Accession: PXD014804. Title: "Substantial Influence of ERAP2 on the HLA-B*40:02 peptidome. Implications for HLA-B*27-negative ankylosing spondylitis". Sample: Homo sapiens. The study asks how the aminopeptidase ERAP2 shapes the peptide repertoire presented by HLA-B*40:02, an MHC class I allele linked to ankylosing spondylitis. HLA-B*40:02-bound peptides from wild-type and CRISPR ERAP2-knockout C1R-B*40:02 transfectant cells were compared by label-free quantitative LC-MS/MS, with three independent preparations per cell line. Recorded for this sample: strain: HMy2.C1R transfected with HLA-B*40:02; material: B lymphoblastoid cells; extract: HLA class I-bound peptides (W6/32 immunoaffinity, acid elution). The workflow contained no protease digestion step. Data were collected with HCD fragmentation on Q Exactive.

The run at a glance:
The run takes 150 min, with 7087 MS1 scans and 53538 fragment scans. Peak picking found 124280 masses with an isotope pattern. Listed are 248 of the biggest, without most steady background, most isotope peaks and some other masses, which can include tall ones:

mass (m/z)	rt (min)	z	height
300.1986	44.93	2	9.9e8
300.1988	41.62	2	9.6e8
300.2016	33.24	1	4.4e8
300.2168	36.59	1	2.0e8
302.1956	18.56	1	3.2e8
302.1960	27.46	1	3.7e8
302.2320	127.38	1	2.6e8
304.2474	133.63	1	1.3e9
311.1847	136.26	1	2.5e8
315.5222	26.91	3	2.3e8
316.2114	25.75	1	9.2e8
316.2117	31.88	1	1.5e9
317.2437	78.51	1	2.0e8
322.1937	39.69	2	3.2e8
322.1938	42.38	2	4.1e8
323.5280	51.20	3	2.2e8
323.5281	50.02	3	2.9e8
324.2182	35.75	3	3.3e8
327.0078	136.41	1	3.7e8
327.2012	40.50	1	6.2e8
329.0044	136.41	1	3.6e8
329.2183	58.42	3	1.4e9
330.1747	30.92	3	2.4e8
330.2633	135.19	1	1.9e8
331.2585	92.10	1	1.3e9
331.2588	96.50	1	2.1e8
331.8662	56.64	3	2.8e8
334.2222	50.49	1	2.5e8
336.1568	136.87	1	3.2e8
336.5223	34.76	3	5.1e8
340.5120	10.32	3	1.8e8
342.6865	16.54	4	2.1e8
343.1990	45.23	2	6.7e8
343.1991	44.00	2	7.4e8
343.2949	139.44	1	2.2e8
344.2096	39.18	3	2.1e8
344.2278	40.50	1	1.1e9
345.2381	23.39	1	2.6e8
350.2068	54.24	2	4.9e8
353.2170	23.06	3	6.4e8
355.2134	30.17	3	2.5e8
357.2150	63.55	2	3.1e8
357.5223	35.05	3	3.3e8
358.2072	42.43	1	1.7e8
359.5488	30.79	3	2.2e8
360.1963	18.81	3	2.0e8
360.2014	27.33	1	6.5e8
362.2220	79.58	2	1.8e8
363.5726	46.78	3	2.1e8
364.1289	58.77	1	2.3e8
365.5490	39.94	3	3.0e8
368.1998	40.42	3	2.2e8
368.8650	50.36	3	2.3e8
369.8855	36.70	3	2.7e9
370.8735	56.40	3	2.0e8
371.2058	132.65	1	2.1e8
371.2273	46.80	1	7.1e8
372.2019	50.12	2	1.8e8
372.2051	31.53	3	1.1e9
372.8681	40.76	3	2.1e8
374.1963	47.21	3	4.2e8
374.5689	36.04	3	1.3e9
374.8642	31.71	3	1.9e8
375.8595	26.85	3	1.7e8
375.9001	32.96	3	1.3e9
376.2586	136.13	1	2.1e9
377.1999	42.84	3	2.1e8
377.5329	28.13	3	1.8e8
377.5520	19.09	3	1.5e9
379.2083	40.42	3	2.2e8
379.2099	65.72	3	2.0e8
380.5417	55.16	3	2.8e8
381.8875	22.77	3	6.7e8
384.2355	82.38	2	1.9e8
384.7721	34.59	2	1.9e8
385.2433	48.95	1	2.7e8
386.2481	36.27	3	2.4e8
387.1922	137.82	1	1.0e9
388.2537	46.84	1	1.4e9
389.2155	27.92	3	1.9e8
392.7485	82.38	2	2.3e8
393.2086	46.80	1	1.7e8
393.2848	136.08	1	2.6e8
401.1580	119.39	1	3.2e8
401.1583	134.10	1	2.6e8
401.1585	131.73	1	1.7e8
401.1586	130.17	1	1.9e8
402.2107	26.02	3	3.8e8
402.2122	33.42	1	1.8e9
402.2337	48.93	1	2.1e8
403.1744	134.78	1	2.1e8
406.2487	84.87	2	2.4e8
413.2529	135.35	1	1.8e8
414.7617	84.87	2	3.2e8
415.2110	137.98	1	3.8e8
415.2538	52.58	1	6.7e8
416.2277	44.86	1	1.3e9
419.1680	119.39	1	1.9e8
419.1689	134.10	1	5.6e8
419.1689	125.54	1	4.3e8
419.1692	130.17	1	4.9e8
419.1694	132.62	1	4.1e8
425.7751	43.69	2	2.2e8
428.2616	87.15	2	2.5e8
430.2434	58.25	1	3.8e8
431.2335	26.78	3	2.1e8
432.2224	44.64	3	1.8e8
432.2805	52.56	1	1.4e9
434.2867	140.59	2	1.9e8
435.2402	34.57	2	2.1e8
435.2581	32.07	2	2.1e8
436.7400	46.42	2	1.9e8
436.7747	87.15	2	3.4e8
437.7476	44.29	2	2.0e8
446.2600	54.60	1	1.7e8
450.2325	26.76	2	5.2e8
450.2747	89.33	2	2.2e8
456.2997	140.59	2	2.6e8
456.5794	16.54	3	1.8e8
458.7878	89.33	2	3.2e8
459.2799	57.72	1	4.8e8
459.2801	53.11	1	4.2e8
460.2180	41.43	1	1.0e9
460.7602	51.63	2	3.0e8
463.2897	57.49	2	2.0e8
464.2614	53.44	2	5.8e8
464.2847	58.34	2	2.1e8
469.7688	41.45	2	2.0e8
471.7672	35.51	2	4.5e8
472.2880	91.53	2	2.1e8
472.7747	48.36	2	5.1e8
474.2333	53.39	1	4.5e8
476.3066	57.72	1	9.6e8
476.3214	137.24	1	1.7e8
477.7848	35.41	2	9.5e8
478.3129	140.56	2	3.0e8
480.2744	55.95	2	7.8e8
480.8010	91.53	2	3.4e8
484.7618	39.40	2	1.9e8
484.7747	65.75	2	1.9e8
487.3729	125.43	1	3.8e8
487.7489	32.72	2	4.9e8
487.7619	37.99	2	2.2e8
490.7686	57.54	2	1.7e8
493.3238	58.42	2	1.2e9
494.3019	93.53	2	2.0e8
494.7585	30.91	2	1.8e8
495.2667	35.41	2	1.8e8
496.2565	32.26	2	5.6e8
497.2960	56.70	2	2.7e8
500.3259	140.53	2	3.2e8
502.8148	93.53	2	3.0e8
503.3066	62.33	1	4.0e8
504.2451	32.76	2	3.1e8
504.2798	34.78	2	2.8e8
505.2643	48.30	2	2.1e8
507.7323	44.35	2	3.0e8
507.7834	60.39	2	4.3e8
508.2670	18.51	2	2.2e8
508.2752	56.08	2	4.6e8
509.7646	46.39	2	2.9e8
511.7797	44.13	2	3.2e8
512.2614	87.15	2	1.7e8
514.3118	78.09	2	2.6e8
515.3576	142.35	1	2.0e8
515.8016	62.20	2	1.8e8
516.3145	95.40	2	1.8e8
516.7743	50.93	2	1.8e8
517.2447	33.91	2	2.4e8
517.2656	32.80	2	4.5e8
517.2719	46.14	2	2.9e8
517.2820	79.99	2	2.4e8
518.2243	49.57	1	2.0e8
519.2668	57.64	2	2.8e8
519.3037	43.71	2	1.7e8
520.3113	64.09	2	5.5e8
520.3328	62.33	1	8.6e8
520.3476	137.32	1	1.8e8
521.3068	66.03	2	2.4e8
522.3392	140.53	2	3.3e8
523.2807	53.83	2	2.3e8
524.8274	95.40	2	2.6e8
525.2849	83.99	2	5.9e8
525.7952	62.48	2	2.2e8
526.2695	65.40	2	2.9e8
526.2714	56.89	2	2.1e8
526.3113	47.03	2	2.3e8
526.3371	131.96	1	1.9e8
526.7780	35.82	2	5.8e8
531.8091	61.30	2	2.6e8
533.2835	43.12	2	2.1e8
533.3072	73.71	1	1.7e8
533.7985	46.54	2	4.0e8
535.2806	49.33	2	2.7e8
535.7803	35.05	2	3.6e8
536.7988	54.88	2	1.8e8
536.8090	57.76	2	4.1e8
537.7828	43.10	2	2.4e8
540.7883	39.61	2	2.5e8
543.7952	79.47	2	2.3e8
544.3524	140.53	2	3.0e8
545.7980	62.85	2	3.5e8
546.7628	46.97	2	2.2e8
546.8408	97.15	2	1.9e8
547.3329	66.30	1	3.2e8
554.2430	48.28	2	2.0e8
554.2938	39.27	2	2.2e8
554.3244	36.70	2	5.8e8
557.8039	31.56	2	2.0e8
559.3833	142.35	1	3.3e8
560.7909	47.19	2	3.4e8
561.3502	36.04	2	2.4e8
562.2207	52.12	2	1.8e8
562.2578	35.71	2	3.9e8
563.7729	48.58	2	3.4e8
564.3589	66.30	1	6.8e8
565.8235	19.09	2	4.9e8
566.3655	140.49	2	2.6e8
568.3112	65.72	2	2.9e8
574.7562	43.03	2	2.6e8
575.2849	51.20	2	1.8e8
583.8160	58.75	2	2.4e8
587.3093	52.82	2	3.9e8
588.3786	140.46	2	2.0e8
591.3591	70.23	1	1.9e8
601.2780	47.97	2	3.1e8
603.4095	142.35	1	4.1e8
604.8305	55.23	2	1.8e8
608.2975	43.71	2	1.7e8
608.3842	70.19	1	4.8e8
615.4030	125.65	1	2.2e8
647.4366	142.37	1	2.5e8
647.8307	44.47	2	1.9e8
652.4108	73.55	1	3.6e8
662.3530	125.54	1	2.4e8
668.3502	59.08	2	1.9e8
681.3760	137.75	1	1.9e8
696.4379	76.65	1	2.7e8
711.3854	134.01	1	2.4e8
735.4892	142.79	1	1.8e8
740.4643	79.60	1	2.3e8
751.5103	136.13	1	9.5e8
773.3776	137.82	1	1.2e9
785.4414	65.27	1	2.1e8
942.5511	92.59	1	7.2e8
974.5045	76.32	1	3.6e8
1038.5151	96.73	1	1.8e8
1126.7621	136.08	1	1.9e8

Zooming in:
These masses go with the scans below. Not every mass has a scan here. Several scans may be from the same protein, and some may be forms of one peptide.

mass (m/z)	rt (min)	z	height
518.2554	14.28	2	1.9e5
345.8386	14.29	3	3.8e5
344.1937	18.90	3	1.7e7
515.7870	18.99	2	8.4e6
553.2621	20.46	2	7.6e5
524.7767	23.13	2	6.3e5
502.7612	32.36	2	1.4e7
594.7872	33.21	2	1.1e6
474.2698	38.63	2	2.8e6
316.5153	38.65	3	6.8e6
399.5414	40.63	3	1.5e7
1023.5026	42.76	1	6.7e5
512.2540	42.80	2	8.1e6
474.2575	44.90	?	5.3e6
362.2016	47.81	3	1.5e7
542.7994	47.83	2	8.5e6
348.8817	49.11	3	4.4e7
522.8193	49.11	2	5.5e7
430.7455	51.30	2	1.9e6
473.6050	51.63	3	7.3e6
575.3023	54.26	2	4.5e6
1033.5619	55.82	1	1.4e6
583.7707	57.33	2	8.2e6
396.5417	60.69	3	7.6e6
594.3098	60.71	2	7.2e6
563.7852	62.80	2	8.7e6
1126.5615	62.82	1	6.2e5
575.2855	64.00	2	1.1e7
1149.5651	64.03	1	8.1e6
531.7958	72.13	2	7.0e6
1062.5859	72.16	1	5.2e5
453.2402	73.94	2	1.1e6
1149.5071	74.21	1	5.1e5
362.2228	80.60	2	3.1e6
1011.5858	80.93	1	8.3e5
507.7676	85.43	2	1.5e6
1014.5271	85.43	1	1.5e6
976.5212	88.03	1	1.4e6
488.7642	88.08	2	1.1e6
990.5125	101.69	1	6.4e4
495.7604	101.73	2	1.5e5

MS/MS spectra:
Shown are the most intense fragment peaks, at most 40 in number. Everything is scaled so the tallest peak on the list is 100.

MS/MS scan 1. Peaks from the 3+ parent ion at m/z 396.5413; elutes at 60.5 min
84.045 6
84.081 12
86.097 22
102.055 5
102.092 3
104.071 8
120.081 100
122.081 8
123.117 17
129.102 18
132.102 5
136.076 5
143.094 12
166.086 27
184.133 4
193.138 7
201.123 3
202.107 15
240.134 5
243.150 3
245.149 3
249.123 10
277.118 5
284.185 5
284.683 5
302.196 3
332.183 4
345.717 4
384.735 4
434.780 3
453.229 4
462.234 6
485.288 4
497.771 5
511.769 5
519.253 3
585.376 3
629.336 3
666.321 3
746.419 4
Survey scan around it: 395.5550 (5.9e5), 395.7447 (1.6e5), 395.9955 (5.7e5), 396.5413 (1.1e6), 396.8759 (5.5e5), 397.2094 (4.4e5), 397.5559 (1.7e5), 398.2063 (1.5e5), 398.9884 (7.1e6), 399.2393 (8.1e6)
Possible identities:
* FEKNFKEVF 0.99
Protein: Nuclear body protein SP140 (SP140, Q13342)
Peak assignments:
Imm-E-H2O	84.05
Imm-K-NH3	84.08
Imm-E	102.06
Imm-F	120.08
y1	166.09
a2	249.12
b2	277.12
b7-H2O²⁺	453.23
b7²⁺	462.23
b8²⁺	511.77
b4	519.25
b5	666.32

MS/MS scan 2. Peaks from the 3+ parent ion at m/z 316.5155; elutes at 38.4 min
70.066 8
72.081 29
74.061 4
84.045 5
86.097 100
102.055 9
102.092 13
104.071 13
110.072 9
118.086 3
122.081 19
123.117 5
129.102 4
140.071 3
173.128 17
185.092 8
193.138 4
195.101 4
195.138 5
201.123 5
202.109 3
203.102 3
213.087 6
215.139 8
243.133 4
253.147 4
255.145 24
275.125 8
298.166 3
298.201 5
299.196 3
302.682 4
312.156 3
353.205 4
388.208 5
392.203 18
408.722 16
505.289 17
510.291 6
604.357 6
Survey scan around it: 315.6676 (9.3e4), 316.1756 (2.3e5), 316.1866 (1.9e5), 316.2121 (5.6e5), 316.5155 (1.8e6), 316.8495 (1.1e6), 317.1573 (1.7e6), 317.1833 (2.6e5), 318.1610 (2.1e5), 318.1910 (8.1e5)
Possible identities:
* LETVIHHV 0.99
Protein: Phospholipase ABHD3 (ABHD3, Q8WU67)
Peak assignments:
Imm-V	72.08
Imm-T	74.06
Imm-E-H2O	84.05
Imm-L/I	86.10
Imm-E	102.06
Imm-H	110.07
y1	118.09
int(TV-CO)	173.13
int(TV)	201.12
a2	215.14
b2	243.13
y4²⁺	253.15
y2	255.15
int(HH)	275.13
y5²⁺	302.68
y6²⁺	353.21
int(IHH)	388.21
y3	392.20
y7-H2O²⁺	408.72
y4	505.29
y5	604.36

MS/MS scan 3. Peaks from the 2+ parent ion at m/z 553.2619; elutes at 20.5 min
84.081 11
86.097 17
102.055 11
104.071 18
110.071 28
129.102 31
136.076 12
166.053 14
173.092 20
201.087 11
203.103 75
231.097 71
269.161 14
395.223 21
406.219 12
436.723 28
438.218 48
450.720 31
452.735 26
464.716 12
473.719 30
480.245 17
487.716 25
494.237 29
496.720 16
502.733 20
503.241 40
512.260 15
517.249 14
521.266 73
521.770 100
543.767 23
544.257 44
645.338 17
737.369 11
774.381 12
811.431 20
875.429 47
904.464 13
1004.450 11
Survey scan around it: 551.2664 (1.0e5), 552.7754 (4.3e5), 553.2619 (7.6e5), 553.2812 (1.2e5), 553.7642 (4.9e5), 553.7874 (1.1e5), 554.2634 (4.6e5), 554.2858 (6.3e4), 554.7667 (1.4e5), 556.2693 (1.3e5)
Possible identities:
* TETEKM[Oxidation]THL 0.99
Protein: Proteasome activator complex subunit 4 (PSME4, Q14997)
Peak assignments:
Imm-K-NH3	84.08
Imm-L/I	86.10
Imm-E	102.06
Imm-H	110.07
a2	203.10
b2	231.10
y2	269.16
y7-CH4SO²⁺	406.22
y7²⁺	438.22
b8²⁺	487.72
y4	517.25
precursor-CH4SO²⁺	521.27
precursor-H2O²⁺	544.26
y5	645.34
y6	774.38
y7-CH4SO	811.43
y7	875.43

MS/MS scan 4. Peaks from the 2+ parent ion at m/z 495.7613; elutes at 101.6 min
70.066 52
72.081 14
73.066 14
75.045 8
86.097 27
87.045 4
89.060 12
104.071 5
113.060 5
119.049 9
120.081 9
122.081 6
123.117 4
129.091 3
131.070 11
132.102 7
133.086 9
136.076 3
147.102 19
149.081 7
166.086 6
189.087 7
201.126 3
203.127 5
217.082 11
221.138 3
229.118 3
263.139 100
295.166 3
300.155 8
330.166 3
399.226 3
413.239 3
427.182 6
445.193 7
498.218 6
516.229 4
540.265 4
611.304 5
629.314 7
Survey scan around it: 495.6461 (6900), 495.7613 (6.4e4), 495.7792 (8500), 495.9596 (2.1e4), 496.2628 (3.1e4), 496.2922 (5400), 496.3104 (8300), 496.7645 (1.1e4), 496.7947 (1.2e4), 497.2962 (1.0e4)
Possible identities:
* SELDLAVPF 0.99
Protein: Nuclear migration protein nudC (NUDC, Q9Y266)
Peak assignments:
Imm-P	70.07
Imm-V	72.08
Imm-L/I	86.10
Imm-F	120.08
y1	166.09
a2	189.09
int(LD-CO)	201.13
b2	217.08
int(LD)	229.12
y2	263.14
int(DLA)	300.16
b3	330.17
int(DLAV)	399.23
int(LDLA)	413.24
b4-H2O	427.18
b4	445.19
b5-H2O	540.27
b6-H2O	611.30
b6	629.31

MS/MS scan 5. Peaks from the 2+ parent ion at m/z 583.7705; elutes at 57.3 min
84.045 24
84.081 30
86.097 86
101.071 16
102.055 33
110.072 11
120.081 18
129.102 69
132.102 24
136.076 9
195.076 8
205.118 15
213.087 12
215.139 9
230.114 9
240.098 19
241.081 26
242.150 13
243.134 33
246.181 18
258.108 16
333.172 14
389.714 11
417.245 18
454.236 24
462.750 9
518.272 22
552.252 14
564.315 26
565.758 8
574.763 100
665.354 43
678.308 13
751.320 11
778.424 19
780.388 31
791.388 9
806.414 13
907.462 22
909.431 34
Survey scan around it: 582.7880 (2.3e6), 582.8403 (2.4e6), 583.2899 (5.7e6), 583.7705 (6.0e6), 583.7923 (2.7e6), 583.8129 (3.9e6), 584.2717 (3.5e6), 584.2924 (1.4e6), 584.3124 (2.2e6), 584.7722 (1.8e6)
Possible identities:
* QEEDTFREL 0.99
Protein: ATPase family AAA domain-containing protein 2 (ATAD2, Q6PL18)
Peak assignments:
Imm-E-H2O	84.05
Imm-L/I	86.10
a1	101.07
Imm-E	102.06
Imm-F	120.08
y1	132.10
a2	230.11
b2-H2O	240.10
b2-NH3	241.08
y2-H2O	243.13
b2	258.11
y3	417.25
y4	564.32
precursor-H2O²⁺	574.76
y6	780.39
y7	909.43

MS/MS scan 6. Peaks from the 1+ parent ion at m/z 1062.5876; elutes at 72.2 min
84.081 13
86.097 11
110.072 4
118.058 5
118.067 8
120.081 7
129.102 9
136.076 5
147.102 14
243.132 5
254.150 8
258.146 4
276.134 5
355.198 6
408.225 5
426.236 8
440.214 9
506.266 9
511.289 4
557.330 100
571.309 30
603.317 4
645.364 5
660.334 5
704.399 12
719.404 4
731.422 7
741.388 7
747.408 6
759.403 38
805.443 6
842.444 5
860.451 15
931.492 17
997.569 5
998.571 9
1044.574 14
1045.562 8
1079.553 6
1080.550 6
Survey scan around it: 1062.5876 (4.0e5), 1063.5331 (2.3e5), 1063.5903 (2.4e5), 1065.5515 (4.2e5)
Possible identities:
* KETFPGVTAL 0.99
Protein: Major histocompatibility complex class I-related protein 1 (MR1, Q95460)
Peak assignments:
Imm-K-NH3	84.08
Imm-L/I	86.10
Imm-F	120.08
int(PGV)	254.15
b2	258.15
int(PGVT)	355.20
int(PGVTA)	426.24
b4	506.27
y6	557.33
b5	603.32
b6	660.33
y7	704.40
b7-H2O	741.39
b7	759.40
y8	805.44
b8-H2O	842.44
b8	860.45
b9	931.49
precursor-H2O	1044.57
precursor-NH3	1045.56

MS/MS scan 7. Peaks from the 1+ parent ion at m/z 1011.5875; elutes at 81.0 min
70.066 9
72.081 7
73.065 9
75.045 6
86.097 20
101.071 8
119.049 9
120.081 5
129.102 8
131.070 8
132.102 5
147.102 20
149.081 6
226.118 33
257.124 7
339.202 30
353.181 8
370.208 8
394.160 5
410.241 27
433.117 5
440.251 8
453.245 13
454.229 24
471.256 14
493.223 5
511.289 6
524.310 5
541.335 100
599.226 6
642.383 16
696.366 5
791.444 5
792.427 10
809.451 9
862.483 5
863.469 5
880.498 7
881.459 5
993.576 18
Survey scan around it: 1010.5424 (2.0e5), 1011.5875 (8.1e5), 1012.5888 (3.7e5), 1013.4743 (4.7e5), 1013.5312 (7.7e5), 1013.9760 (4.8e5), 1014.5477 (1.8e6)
Possible identities:
* QQITPQLAL 0.99
Protein: Transcription initiation factor IIA subunit 2 (GTF2A2, P52657)
Peak assignments:
Imm-P	70.07
Imm-L/I	86.10
a1	101.07
y1	132.10
int(PQ)	226.12
b2	257.12
int(PQL)	339.20
b3	370.21
int(PQLA)	410.24
int(QITP)	440.25
b4-H2O	453.25
b4-NH3	454.23
b4	471.26
y5-NH3	524.31
y5	541.34
y6	642.38
b6	696.37
b7-H2O	791.44
b7-NH3	792.43
b7	809.45
b8-H2O	862.48
b8-NH3	863.47
precursor-H2O	993.58

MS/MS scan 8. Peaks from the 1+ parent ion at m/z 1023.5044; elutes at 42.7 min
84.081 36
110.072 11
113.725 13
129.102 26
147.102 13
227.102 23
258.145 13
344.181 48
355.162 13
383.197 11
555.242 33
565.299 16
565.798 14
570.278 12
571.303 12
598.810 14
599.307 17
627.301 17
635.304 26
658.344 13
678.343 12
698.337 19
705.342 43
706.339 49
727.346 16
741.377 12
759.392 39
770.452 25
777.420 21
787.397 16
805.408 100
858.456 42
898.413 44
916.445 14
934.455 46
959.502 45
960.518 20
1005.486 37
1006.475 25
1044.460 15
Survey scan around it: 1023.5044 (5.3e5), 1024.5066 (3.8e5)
Possible identities:
* KEDVSSIVM[Oxidation] 0.90
Protein: Nesprin-1 (SYNE1, Q8NF91)
Peak assignments:
Imm-K-NH3	84.08
b2	258.15
b7-H2O	741.38
b7	759.39
b8	858.46
precursor-CH4SO	959.50
precursor-H2O	1005.49
precursor-NH3	1006.48

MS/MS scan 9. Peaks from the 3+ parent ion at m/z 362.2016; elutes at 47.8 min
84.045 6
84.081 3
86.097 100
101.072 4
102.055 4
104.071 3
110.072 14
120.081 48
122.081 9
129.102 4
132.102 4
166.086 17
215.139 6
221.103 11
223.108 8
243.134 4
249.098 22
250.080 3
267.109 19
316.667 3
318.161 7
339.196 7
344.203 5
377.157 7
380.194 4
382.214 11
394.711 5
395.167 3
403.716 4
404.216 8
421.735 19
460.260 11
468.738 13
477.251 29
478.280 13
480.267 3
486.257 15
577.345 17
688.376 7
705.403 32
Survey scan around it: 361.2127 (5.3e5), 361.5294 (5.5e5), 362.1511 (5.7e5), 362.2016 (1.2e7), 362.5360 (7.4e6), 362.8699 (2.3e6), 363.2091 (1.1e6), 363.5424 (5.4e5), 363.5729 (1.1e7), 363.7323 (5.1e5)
Possible identities:
* LEHQVRVGF 0.99
Protein: Phospholipase ABHD3 (ABHD3, Q8WU67)
Peak assignments:
Imm-E-H2O	84.05
Imm-L/I	86.10
Imm-Q	101.07
Imm-E	102.06
Imm-H	110.07
Imm-F	120.08
y1	166.09
a2	215.14
y2	223.11
b2	243.13
int(EH-H2O)	249.10
int(EH)	267.11
int(EHQ-H2O)	377.16
b3	380.19
b6²⁺	382.21
int(EHQ)	395.17
y7²⁺	421.74
b8²⁺	460.26
y8-H2O²⁺	477.25
y4	478.28
y8²⁺	486.26
y5	577.35
y6-NH3	688.38
y6	705.40

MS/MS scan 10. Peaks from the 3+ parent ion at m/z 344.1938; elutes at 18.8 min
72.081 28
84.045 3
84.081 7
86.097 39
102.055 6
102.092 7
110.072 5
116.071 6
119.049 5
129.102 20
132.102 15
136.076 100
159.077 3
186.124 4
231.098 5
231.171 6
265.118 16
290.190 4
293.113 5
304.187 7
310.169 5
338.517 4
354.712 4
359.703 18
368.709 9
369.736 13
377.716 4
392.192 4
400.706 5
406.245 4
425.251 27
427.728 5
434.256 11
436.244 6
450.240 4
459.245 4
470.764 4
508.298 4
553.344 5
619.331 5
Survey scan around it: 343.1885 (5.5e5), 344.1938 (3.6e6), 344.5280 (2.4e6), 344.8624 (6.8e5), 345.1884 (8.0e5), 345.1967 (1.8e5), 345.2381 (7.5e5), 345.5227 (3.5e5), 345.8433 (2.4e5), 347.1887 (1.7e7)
Possible identities:
* YEGKKGHVL 0.99
Protein: Nuclear receptor corepressor 2 (NCOR2, Q9Y618)
Peak assignments:
Imm-V	72.08
Imm-E-H2O	84.05
Imm-K-NH3	84.08
Imm-L/I	86.10
Imm-E	102.06
Imm-H	110.07
y1	132.10
Imm-Y	136.08
int(GK)	186.12
y2	231.17
a2	265.12
b2	293.11
precursor-NH3³⁺	338.52
y7²⁺	369.74
b7-NH3²⁺	392.19
b7²⁺	400.71
y4	425.25
y8²⁺	434.26
b8²⁺	450.24
y5	553.34

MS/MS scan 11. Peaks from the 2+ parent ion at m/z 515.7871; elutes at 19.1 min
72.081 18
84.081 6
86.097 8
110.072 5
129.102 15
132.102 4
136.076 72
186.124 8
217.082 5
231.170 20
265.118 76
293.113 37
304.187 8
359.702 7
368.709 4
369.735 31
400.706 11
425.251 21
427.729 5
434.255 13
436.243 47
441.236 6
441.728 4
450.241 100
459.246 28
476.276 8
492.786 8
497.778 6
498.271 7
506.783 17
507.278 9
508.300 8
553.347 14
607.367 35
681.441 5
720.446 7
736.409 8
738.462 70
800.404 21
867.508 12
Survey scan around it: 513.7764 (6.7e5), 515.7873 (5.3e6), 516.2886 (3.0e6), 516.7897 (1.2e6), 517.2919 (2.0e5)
Same neutral mass as scan 10, in a different charge state and at about the same time. Recurring here: that scan's b7²⁺, b8²⁺, y1, y2, y4, y5, y7²⁺ and y8²⁺.
Possible identities:
* YEGKKGHVL 0.99
Protein: Nuclear receptor corepressor 2 (NCOR2, Q9Y618)
Peak assignments:
Imm-V	72.08
Imm-K-NH3	84.08
Imm-L/I	86.10
Imm-H	110.07
y1	132.10
Imm-Y	136.08
int(GK)	186.12
y2	231.17
a2	265.12
b2	293.11
y7²⁺	369.74
b7²⁺	400.71
y4	425.25
y8²⁺	434.26
b8-H2O²⁺	441.24
b8-NH3²⁺	441.73
b8²⁺	450.24
precursor-H2O²⁺	506.78
precursor-NH3²⁺	507.28
y5	553.35
y6	681.44
y7	738.46
b7	800.40
y8	867.51

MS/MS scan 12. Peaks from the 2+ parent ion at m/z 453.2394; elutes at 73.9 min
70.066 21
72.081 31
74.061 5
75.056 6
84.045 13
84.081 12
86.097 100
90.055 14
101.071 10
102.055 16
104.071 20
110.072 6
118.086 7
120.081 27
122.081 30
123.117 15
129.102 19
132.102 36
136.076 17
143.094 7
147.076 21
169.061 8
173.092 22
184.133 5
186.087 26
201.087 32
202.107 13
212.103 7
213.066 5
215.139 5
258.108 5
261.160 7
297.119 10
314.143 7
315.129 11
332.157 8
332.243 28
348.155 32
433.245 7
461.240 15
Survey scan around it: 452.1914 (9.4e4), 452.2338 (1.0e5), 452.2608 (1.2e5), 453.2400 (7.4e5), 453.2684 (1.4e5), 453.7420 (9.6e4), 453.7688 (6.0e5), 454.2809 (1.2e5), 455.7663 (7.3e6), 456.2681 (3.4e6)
Possible identities:
* AEFLIGQGA 0.99
Protein: Protein phosphatase 1 regulatory subunit 12A (PPP1R12A, O14974)
Peak assignments:
Imm-E-H2O	84.05
Imm-L/I	86.10
y1	90.06
Imm-Q	101.07
Imm-E	102.06
Imm-F	120.08
y2	147.08
a2	173.09
int(GQ)	186.09
b2	201.09
y3-NH3	258.11
int(FL)	261.16
y4-NH3	315.13
y4	332.16
b3	348.16
a4	433.25
b4	461.24

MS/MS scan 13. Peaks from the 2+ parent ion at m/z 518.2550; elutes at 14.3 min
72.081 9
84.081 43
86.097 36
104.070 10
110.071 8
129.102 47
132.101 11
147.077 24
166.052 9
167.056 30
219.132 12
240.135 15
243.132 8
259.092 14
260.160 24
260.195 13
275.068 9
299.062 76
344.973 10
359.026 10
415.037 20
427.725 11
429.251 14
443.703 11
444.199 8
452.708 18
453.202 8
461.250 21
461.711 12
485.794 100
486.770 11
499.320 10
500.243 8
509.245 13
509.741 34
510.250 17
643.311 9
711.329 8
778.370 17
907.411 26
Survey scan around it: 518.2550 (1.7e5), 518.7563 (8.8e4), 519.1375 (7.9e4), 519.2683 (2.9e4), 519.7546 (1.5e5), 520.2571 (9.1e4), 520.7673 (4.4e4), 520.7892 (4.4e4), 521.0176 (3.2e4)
Possible identities:
* KENRDSSSL 0.99
Protein: Protein phosphatase 1 regulatory subunit 12A (PPP1R12A, O14974)
Peak assignments:
Imm-K-NH3	84.08
Imm-L/I	86.10
y1	132.10
y2	219.13
b2-H2O	240.14
b8-H2O²⁺	443.70
b8-NH3²⁺	444.20
b8²⁺	452.71
precursor-H2O²⁺	509.25
precursor-NH3²⁺	509.74
b5	643.31
y7	778.37
y8	907.41

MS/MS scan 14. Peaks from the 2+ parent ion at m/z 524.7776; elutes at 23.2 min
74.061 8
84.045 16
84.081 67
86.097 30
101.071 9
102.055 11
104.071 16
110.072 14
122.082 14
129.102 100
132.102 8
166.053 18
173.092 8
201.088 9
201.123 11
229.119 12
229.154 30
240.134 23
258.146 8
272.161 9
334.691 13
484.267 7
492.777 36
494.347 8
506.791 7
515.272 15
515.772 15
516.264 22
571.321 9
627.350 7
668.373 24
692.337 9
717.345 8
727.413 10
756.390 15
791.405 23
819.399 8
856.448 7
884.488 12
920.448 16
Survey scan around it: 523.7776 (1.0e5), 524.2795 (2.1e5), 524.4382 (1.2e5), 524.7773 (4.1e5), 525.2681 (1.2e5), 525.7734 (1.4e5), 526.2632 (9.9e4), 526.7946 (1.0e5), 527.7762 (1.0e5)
Possible identities:
* KEVEQLRM[Oxidation] 0.99
Protein: RNA-binding protein FXR1 (FXR1, P51114)
Peak assignments:
Imm-E-H2O	84.05
Imm-K-NH3	84.08
Imm-L/I	86.10
Imm-Q	101.07
Imm-E	102.06
y1	166.05
b2-H2O	240.13
b2	258.15
precursor-CH4SO²⁺	492.78
precursor-H2O²⁺	515.77
precursor-NH3²⁺	516.26
y5	692.34
y6-CH4SO	727.41
y6	791.41
y7-CH4SO	856.45
y7	920.45

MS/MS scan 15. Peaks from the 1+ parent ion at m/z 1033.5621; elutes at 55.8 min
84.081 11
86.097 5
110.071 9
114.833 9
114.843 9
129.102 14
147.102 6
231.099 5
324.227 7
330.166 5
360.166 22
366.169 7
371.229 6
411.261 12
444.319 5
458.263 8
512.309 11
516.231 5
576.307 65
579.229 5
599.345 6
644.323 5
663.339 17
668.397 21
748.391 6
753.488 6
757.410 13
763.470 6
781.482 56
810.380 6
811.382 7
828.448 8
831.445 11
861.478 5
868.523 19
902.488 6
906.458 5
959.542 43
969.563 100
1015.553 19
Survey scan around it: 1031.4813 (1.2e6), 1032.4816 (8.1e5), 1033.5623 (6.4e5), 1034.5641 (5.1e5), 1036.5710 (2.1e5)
Possible identities:
* KEISPLLSM[Oxidation] 0.99
Protein: Short transient receptor potential channel 4-associated protein (TRPC4AP, Q8TEL6)
Peak assignments:
Imm-K-NH3	84.08
Imm-L/I	86.10
int(PLL)	324.23
int(EIS)	330.17
y3	366.17
b3	371.23
int(ISPL)	411.26
b4	458.26
y5-CH4SO	512.31
y5	576.31
y6	663.34
b6	668.40
a7	753.49
b7-H2O	763.47
b7	781.48
b8	868.52
precursor-CH4SO	969.56
precursor-H2O	1015.55

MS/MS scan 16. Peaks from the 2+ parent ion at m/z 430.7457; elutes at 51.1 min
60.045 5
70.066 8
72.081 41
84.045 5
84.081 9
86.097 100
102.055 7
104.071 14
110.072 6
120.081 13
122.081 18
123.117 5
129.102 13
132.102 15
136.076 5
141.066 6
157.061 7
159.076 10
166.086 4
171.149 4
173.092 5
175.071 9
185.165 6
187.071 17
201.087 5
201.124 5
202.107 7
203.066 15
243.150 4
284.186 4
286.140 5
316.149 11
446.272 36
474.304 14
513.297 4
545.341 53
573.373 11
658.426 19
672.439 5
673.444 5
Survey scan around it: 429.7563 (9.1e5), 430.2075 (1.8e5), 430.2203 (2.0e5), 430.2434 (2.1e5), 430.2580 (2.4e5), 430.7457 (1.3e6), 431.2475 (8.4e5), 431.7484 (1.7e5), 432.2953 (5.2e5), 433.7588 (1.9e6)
Possible identities:
* SDIVSRAL 0.95
Protein: Protein disulfide-isomerase A6 (PDIA6, Q15084)
Peak assignments:
a1	60.05
Imm-V	72.08
Imm-L/I	86.10
y1	132.10
a2	175.07
b2	203.07
b3	316.15
y4	446.27
y5	545.34
y6	658.43

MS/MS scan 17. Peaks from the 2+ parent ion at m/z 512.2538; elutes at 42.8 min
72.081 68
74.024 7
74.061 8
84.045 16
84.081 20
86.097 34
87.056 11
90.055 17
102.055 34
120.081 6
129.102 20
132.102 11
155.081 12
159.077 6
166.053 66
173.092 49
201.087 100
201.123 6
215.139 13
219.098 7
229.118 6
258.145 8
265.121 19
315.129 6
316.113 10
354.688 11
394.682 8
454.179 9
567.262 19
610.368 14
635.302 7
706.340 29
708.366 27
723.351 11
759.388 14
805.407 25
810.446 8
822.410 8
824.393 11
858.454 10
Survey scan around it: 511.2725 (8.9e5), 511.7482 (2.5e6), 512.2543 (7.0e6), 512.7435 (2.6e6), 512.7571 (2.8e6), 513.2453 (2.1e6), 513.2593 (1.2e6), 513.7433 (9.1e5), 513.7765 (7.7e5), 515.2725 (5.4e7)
The same neutral mass as scan 8, in a different charge state and at about the same time. Shared peaks include scan 8's b2, b7 and b8.
Possible identities:
* KEDVSSIVM[Oxidation] 0.70
* LSDATASIVM[Oxidation] 0.10
* KEFTEAVEA 0.10
The evidence is split between these peptides.
Protein: Nesprin-1 (SYNE1, Q8NF91), if the peptide is right
Peak assignments (first sequence):
Imm-V	72.08
Imm-E-H2O	84.05
Imm-K-NH3	84.08
Imm-L/I	86.10
Imm-E	102.06
y1	166.05
y2-CH4SO	201.12
b2	258.15
y2	265.12
b7	759.39
b8	858.45

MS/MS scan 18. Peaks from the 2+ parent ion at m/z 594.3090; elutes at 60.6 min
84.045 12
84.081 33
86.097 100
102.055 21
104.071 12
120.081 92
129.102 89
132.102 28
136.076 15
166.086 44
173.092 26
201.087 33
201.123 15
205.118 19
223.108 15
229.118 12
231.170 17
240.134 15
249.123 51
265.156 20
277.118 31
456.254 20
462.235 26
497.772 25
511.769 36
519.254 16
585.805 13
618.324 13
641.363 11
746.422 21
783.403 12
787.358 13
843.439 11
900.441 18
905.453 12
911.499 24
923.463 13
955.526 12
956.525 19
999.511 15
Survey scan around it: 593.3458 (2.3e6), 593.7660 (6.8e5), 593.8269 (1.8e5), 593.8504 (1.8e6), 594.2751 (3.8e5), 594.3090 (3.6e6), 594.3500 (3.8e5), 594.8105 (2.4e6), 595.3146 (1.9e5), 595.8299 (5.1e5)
Same neutral mass as scan 1, in a different charge state and at about the same time. Shared peaks include that scan's b2, b4, b7²⁺, b8²⁺ and y1.
Possible identities:
* FEKNFKEVF 0.99
Protein: Nuclear body protein SP140 (SP140, Q13342)
Peak assignments:
Imm-E-H2O	84.05
Imm-K-NH3	84.08
Imm-E	102.06
Imm-F	120.08
y1	166.09
a2	249.12
y2	265.16
b2	277.12
y7²⁺	456.25
b7²⁺	462.24
b8²⁺	511.77
b4	519.25
y6	783.40
b7-H2O	905.45
y7	911.50
b7	923.46

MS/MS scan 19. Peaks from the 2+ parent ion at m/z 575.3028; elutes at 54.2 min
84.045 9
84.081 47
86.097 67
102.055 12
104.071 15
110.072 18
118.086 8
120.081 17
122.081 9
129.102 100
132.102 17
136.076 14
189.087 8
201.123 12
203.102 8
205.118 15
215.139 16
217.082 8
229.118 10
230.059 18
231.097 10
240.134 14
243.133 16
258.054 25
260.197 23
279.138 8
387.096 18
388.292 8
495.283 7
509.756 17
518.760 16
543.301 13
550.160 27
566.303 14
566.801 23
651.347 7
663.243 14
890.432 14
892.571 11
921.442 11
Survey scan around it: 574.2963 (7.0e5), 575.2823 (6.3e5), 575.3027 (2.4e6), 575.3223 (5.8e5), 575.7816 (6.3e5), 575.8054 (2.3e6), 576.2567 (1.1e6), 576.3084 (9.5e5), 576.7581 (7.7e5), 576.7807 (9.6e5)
Possible identities:
* KESYILHM[Oxidation]I 0.90
Protein: Phospholipase ABHD3 (ABHD3, Q8WU67)
Peak assignments:
Imm-E-H2O	84.05
Imm-K-NH3	84.08
Imm-L/I	86.10
Imm-E	102.06
Imm-H	110.07
y1	132.10
Imm-Y	136.08
y2-CH4SO	215.14
b2-H2O	240.13
y2	279.14
b8²⁺	509.76
precursor-CH4SO²⁺	543.30
precursor-H2O²⁺	566.30

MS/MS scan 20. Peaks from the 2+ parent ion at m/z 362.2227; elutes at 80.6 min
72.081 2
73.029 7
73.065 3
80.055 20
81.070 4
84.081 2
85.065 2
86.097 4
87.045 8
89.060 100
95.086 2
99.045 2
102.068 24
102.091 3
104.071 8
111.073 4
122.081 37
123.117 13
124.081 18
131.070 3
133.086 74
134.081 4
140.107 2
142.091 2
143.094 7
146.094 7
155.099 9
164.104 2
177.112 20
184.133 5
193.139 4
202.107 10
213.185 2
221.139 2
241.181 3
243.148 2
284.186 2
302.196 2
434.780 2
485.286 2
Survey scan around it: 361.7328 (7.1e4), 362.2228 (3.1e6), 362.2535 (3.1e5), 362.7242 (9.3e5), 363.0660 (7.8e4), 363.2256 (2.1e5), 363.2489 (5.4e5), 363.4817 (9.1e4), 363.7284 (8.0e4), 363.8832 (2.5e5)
Possible identities: unknown

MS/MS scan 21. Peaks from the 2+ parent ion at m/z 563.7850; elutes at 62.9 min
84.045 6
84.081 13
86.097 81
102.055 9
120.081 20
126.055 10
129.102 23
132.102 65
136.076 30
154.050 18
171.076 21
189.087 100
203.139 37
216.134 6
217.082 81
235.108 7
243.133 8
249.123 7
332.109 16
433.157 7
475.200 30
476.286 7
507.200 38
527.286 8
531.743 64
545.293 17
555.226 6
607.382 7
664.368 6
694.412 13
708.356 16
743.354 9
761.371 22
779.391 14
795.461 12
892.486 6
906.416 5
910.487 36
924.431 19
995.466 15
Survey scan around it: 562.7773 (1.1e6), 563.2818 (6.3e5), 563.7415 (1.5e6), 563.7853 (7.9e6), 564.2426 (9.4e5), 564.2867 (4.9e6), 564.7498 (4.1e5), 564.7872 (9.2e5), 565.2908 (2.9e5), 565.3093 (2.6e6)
Possible identities:
* SEDTSKLYAL 0.99
Protein: Zinc finger protein 277 (ZNF277, Q9NRM2)
Peak assignments:
Imm-E-H2O	84.05
Imm-K-NH3	84.08
Imm-L/I	86.10
Imm-E	102.06
y1	132.10
Imm-Y	136.08
a2	189.09
y2	203.14
int(SK)	216.13
b2	217.08
int(YA)	235.11
b3	332.11
b4	433.16
int(KLYA)	476.29
y5	607.38
y6	694.41
b7-H2O	743.35
b7	761.37
y7	795.46
y8-H2O	892.49
b8-H2O	906.42
y8	910.49
b8	924.43
b9	995.47

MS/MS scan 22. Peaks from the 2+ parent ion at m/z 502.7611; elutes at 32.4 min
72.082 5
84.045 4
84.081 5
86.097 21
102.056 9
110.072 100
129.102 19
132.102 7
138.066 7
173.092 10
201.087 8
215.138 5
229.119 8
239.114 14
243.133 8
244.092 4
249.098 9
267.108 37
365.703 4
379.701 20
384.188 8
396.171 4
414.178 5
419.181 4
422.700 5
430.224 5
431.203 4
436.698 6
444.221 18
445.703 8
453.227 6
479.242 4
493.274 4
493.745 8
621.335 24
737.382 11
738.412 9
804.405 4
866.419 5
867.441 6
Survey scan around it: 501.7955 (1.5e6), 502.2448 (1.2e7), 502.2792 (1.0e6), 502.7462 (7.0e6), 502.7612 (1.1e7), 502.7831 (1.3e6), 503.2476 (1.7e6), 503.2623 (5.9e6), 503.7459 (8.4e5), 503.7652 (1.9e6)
Possible identities:
* HEIIQHEV 0.99
Protein: E3 ubiquitin-protein ligase RBBP6 (RBBP6, Q7Z6E9)
Peak assignments:
Imm-V	72.08
Imm-E-H2O	84.05
Imm-L/I	86.10
Imm-E	102.06
Imm-H	110.07
int(EI-CO)	215.14
y2-H2O	229.12
a2	239.11
int(EI)	243.13
b2-H2O	249.10
b2	267.11
b6²⁺	379.70
y3	384.19
b7²⁺	444.22
b4	493.27
b5	621.34
y6	738.41

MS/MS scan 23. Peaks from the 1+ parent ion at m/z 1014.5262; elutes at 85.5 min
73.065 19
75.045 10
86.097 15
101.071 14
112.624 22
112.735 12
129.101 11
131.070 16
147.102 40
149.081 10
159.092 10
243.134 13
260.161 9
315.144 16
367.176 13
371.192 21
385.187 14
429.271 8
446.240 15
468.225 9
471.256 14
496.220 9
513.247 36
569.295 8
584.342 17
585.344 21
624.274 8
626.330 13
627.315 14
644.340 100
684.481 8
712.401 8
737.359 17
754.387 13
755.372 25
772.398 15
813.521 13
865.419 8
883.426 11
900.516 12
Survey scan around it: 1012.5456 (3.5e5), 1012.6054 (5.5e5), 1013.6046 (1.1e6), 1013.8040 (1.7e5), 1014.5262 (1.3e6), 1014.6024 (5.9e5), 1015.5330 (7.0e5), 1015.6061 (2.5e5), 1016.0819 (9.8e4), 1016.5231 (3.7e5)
Possible identities:
* LEQPTWQL 0.99
Protein: Protein CNPPD1 (CNPPD1, Q9BV87)
Peak assignments:
Imm-L/I	86.10
Imm-Q	101.07
Imm-W	159.09
b2	243.13
y2	260.16
int(WQ)	315.14
int(PTW-H2O)	367.18
b3	371.19
int(PTW)	385.19
y3	446.24
int(QPTW)	513.25
b5	569.30
y5-H2O	626.33
y5-NH3	627.32
y5	644.34
b6-H2O	737.36
y6-H2O	754.39
b6	755.37
y6	772.40
b7-H2O	865.42
b7	883.43

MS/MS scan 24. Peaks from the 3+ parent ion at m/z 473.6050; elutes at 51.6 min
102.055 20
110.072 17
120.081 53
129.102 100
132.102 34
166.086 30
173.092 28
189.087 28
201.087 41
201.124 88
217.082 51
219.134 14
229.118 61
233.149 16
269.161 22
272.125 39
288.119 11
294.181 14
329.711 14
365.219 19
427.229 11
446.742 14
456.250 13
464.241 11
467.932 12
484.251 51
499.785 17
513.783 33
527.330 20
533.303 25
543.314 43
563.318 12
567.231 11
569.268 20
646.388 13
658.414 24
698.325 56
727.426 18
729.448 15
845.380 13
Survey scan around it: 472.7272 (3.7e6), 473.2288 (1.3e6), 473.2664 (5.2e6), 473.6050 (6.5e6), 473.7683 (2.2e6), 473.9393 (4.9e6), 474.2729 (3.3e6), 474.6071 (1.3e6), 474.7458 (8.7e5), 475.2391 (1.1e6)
Possible identities:
* REKLPSSEVVKF 0.90
Protein: TRAF-interacting protein with FHA domain-containing protein A (TIFA, Q96CG3)
Peak assignments:
Imm-E	102.06
Imm-F	120.08
y1	166.09
y2	294.18
y8²⁺	446.74
precursor-NH3³⁺	467.93
b9²⁺	513.78
b4	527.33
b10²⁺	563.32

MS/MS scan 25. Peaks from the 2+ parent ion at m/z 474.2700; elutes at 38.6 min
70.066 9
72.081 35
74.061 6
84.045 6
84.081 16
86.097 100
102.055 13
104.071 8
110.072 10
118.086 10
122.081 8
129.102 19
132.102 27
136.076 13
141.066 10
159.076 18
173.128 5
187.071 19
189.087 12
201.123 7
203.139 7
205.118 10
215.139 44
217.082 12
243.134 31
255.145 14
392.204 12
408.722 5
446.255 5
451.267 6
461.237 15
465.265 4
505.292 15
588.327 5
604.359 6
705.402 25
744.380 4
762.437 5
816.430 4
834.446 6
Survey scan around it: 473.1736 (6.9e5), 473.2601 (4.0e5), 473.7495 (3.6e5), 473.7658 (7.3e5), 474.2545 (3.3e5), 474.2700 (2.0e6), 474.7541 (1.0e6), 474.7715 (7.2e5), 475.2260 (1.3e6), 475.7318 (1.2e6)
Same neutral mass as scan 2, at another charge and at about the same time. Recurring here: that scan's b2, y1, y2, y3, y4 and y5.
Possible identities:
* LETVIHHV 0.99
Protein: Phospholipase ABHD3 (ABHD3, Q8WU67)
Peak assignments:
Imm-V	72.08
Imm-T	74.06
Imm-E-H2O	84.05
Imm-L/I	86.10
Imm-E	102.06
Imm-H	110.07
y1	118.09
int(TV-CO)	173.13
int(TV)	201.12
a2	215.14
b2	243.13
y2	255.15
y3	392.20
y7-H2O²⁺	408.72
int(TVIH)	451.27
precursor-H2O²⁺	465.27
y4	505.29
y5	604.36
y6	705.40
y7-H2O	816.43
y7	834.45

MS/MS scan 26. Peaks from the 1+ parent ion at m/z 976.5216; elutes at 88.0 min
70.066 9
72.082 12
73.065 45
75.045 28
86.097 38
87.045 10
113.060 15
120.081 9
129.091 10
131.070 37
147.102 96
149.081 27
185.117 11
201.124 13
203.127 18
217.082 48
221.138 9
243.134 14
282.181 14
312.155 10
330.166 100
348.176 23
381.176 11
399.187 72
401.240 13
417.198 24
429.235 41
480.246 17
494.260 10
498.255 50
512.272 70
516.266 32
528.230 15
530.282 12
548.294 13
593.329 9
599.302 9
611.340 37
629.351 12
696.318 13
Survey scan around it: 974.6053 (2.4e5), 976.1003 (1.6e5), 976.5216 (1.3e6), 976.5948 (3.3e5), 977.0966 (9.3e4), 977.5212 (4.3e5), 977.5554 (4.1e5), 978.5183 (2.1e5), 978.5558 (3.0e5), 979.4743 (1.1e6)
Possible identities:
* SELVSISEL 0.85
* TVEVSIIES 0.15
The evidence is split between these peptides.
Protein: Eukaryotic translation initiation factor 4 gamma 2 (EIF4G2, P78344)
Peak assignments (first sequence):
Imm-V	72.08
Imm-L/I	86.10
b2	217.08
y2-H2O	243.13
b3	330.17
y3	348.18
a4	401.24
int(SISE)	417.20
b4	429.24
b5-H2O	498.26
b5	516.27
y5-H2O	530.28
y5	548.29
b6-H2O	611.34
b6	629.35

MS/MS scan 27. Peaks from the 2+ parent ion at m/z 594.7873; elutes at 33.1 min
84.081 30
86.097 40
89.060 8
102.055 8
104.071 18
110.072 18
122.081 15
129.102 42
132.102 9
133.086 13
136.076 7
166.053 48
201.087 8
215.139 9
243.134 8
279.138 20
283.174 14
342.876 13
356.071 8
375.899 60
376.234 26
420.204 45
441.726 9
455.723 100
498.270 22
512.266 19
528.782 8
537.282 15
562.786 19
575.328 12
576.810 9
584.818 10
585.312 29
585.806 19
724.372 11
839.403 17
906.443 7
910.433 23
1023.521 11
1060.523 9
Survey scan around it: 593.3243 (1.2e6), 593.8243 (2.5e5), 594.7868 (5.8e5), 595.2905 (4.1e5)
Possible identities:
* TERSLHDAIM[Oxidation] 0.90
Protein: T-complex protein 1 subunit eta (CCT7, Q99832)
Peak assignments:
Imm-L/I	86.10
Imm-E	102.06
Imm-H	110.07
y1	166.05
y2-CH4SO	215.14
y2	279.14
b7²⁺	420.20
b8²⁺	455.72
b9²⁺	512.27
precursor-CH4SO²⁺	562.79
b6	724.37
b7	839.40
b8	910.43
b9	1023.52

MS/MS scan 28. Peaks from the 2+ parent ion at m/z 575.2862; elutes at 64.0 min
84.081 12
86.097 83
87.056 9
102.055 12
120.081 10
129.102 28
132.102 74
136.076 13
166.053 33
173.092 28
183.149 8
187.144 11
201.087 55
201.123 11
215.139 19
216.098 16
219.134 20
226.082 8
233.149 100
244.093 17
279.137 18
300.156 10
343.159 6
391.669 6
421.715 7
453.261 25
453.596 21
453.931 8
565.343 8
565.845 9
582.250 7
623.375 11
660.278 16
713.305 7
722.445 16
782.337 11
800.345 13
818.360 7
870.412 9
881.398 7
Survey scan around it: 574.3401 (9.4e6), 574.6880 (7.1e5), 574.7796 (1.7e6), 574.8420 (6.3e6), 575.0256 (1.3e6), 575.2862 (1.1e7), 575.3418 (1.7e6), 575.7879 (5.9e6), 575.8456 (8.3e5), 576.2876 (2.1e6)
Possible identities:
* AEVGDGTTSVTL 0.90
Protein: T-complex protein 1 subunit eta (CCT7, Q99832)
Peak assignments:
Imm-L/I	86.10
Imm-E	102.06
y1	132.10
a2	173.09
b2	201.09
int(VT)	201.12
y2-H2O	215.14
y2	233.15
b3	300.16
b8-H2O	713.31
b9-H2O	800.35
b9	818.36

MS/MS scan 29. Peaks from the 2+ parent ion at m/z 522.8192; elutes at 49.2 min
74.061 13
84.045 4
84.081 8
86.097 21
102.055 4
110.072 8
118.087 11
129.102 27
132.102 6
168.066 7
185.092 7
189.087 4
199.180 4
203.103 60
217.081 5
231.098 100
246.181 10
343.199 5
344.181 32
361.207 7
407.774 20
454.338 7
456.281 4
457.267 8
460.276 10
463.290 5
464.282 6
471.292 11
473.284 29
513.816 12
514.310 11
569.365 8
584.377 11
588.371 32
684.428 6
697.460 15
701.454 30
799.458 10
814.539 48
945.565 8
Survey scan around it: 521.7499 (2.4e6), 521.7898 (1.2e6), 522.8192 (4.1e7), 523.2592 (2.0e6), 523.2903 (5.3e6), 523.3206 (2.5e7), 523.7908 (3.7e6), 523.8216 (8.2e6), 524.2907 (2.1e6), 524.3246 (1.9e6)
Possible identities:
* TELIKVDKV 0.99
Protein: Transcription initiation factor IIA subunit 2 (GTF2A2, P52657)
Peak assignments:
a1	74.06
Imm-E-H2O	84.05
Imm-K-NH3	84.08
Imm-L/I	86.10
Imm-E	102.06
y1	118.09
a2	203.10
b2	231.10
y2	246.18
y3-H2O	343.20
b3	344.18
y3	361.21
y7²⁺	407.77
int(LIKV)	454.34
int(IKVD)	456.28
b4	457.27
y4	460.28
y8-H2O²⁺	463.29
b8²⁺	464.28
int(KVDK)	471.29
precursor-H2O²⁺	513.82
precursor-NH3²⁺	514.31
y5	588.37
b6	684.43
y6	701.45
b7	799.46
y7	814.54

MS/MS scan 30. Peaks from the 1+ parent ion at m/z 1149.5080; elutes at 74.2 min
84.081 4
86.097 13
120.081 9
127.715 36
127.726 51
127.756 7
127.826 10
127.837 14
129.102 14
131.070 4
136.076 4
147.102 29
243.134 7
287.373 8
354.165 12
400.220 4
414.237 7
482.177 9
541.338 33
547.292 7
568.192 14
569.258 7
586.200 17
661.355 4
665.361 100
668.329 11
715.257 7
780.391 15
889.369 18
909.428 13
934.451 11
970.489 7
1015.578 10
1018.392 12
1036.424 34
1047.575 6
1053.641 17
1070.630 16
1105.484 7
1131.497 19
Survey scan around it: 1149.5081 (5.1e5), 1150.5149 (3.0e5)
Possible identities:
* [Gln->pyro-Glu]-QEEDTFREL 0.99
Protein: ATPase family AAA domain-containing protein 2 (ATAD2, Q6PL18)
Peak assignments:
Imm-L/I	86.10
Imm-F	120.08
y2-H2O	243.13
y4-NH3	547.29
b5-H2O	568.19
b5	586.20
y5	665.36
b6-H2O	715.26
y6	780.39
b7	889.37
y7	909.43
precursor-H2O	1131.50

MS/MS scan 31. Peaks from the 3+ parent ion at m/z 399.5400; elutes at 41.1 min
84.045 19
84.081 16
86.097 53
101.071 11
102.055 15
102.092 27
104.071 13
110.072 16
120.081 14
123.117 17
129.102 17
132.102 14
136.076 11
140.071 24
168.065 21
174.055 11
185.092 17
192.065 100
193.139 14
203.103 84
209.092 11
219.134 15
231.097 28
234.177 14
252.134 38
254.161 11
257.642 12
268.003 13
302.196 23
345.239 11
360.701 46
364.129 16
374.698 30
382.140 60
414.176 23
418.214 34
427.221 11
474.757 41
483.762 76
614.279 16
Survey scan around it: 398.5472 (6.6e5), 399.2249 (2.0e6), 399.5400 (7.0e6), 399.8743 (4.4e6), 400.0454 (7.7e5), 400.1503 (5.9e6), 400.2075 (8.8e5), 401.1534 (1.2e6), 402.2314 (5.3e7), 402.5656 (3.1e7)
Possible identities:
* TEPRYPPHSL 0.90
Protein: Nuclear receptor corepressor 2 (NCOR2, Q9Y618)
Peak assignments:
Imm-E-H2O	84.05
Imm-L/I	86.10
Imm-E	102.06
Imm-H	110.07
y1	132.10
Imm-Y	136.08
a2	203.10
y2	219.13
b2	231.10
y8-H2O²⁺	474.76
y8²⁺	483.76

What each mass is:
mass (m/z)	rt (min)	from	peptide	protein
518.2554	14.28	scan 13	KENRDSSSL	PPP1R12A
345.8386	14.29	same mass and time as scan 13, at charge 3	KENRDSSSL	PPP1R12A
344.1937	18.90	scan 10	YEGKKGHVL	NCOR2
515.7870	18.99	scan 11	YEGKKGHVL	NCOR2
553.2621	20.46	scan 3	TETEKM[Oxidation]THL	PSME4
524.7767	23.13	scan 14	KEVEQLRM[Oxidation]	FXR1
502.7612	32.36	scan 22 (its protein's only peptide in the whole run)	HEIIQHEV	RBBP6 (rests on one peptide)
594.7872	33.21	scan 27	TERSLHDAIM[Oxidation]	CCT7
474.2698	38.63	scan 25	LETVIHHV	ABHD3
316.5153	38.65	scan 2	LETVIHHV	ABHD3
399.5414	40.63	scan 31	TEPRYPPHSL	NCOR2
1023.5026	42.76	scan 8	KEDVSSIVM[Oxidation]	SYNE1
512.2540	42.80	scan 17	KEDVSSIVM[Oxidation] (uncertain)	SYNE1, if the peptide is right
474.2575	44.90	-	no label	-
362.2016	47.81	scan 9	LEHQVRVGF	ABHD3
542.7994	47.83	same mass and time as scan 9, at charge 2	LEHQVRVGF	ABHD3
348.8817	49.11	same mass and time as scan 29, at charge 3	TELIKVDKV	GTF2A2
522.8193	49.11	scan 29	TELIKVDKV	GTF2A2
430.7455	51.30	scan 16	SDIVSRAL	PDIA6
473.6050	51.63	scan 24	REKLPSSEVVKF	TIFA
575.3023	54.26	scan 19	KESYILHM[Oxidation]I	ABHD3
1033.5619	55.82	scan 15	KEISPLLSM[Oxidation]	TRPC4AP
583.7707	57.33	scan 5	QEEDTFREL	ATAD2
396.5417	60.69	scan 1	FEKNFKEVF	SP140
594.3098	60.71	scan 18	FEKNFKEVF	SP140
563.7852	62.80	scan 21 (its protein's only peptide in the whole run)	SEDTSKLYAL	ZNF277 (rests on one peptide)
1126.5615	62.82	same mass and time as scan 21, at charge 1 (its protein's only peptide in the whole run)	SEDTSKLYAL	ZNF277 (rests on one peptide)
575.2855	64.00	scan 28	AEVGDGTTSVTL	CCT7
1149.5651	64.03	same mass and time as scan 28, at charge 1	AEVGDGTTSVTL	CCT7
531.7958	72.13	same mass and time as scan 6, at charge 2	KETFPGVTAL	MR1
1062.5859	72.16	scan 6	KETFPGVTAL	MR1
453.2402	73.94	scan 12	AEFLIGQGA	PPP1R12A
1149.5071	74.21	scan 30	[Gln->pyro-Glu]-QEEDTFREL	ATAD2
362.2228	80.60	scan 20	no label	-
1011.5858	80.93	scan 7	QQITPQLAL	GTF2A2
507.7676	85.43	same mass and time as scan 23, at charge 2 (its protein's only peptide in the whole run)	LEQPTWQL	CNPPD1 (rests on one peptide)
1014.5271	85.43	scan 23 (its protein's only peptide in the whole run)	LEQPTWQL	CNPPD1 (rests on one peptide)
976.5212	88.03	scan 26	SELVSISEL	EIF4G2
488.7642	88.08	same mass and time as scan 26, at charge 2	SELVSISEL	EIF4G2
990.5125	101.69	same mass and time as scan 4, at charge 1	SELDLAVPF	NUDC
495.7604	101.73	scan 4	SELDLAVPF	NUDC

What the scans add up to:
- Scans 2, 9, 19 and 25: 3 peptides of Phospholipase ABHD3 (ABHD3, Q8WU67). These scans cover residues 19-27, 153-161 and 198-205 of its 409 residues.
- Scans 7 and 29: 2 peptides of Transcription initiation factor IIA subunit 2 (GTF2A2, P52657). These scans cover residues 26-34 and 85-93 of its 109 residues.
- Scans 10, 11 and 31: 2 peptides of Nuclear receptor corepressor 2 (NCOR2, Q9Y618). These scans cover residues 15-24 and 1270-1278 of its 2514 residues.
- Scans 12 and 13: 2 peptides of Protein phosphatase 1 regulatory subunit 12A (PPP1R12A, O14974). These scans cover residues 122-130 and 514-522 of its 1030 residues.
- Scans 27 and 28: 2 peptides of T-complex protein 1 subunit eta (CCT7, Q99832). These scans cover residues 88-99 and 385-394 of its 543 residues.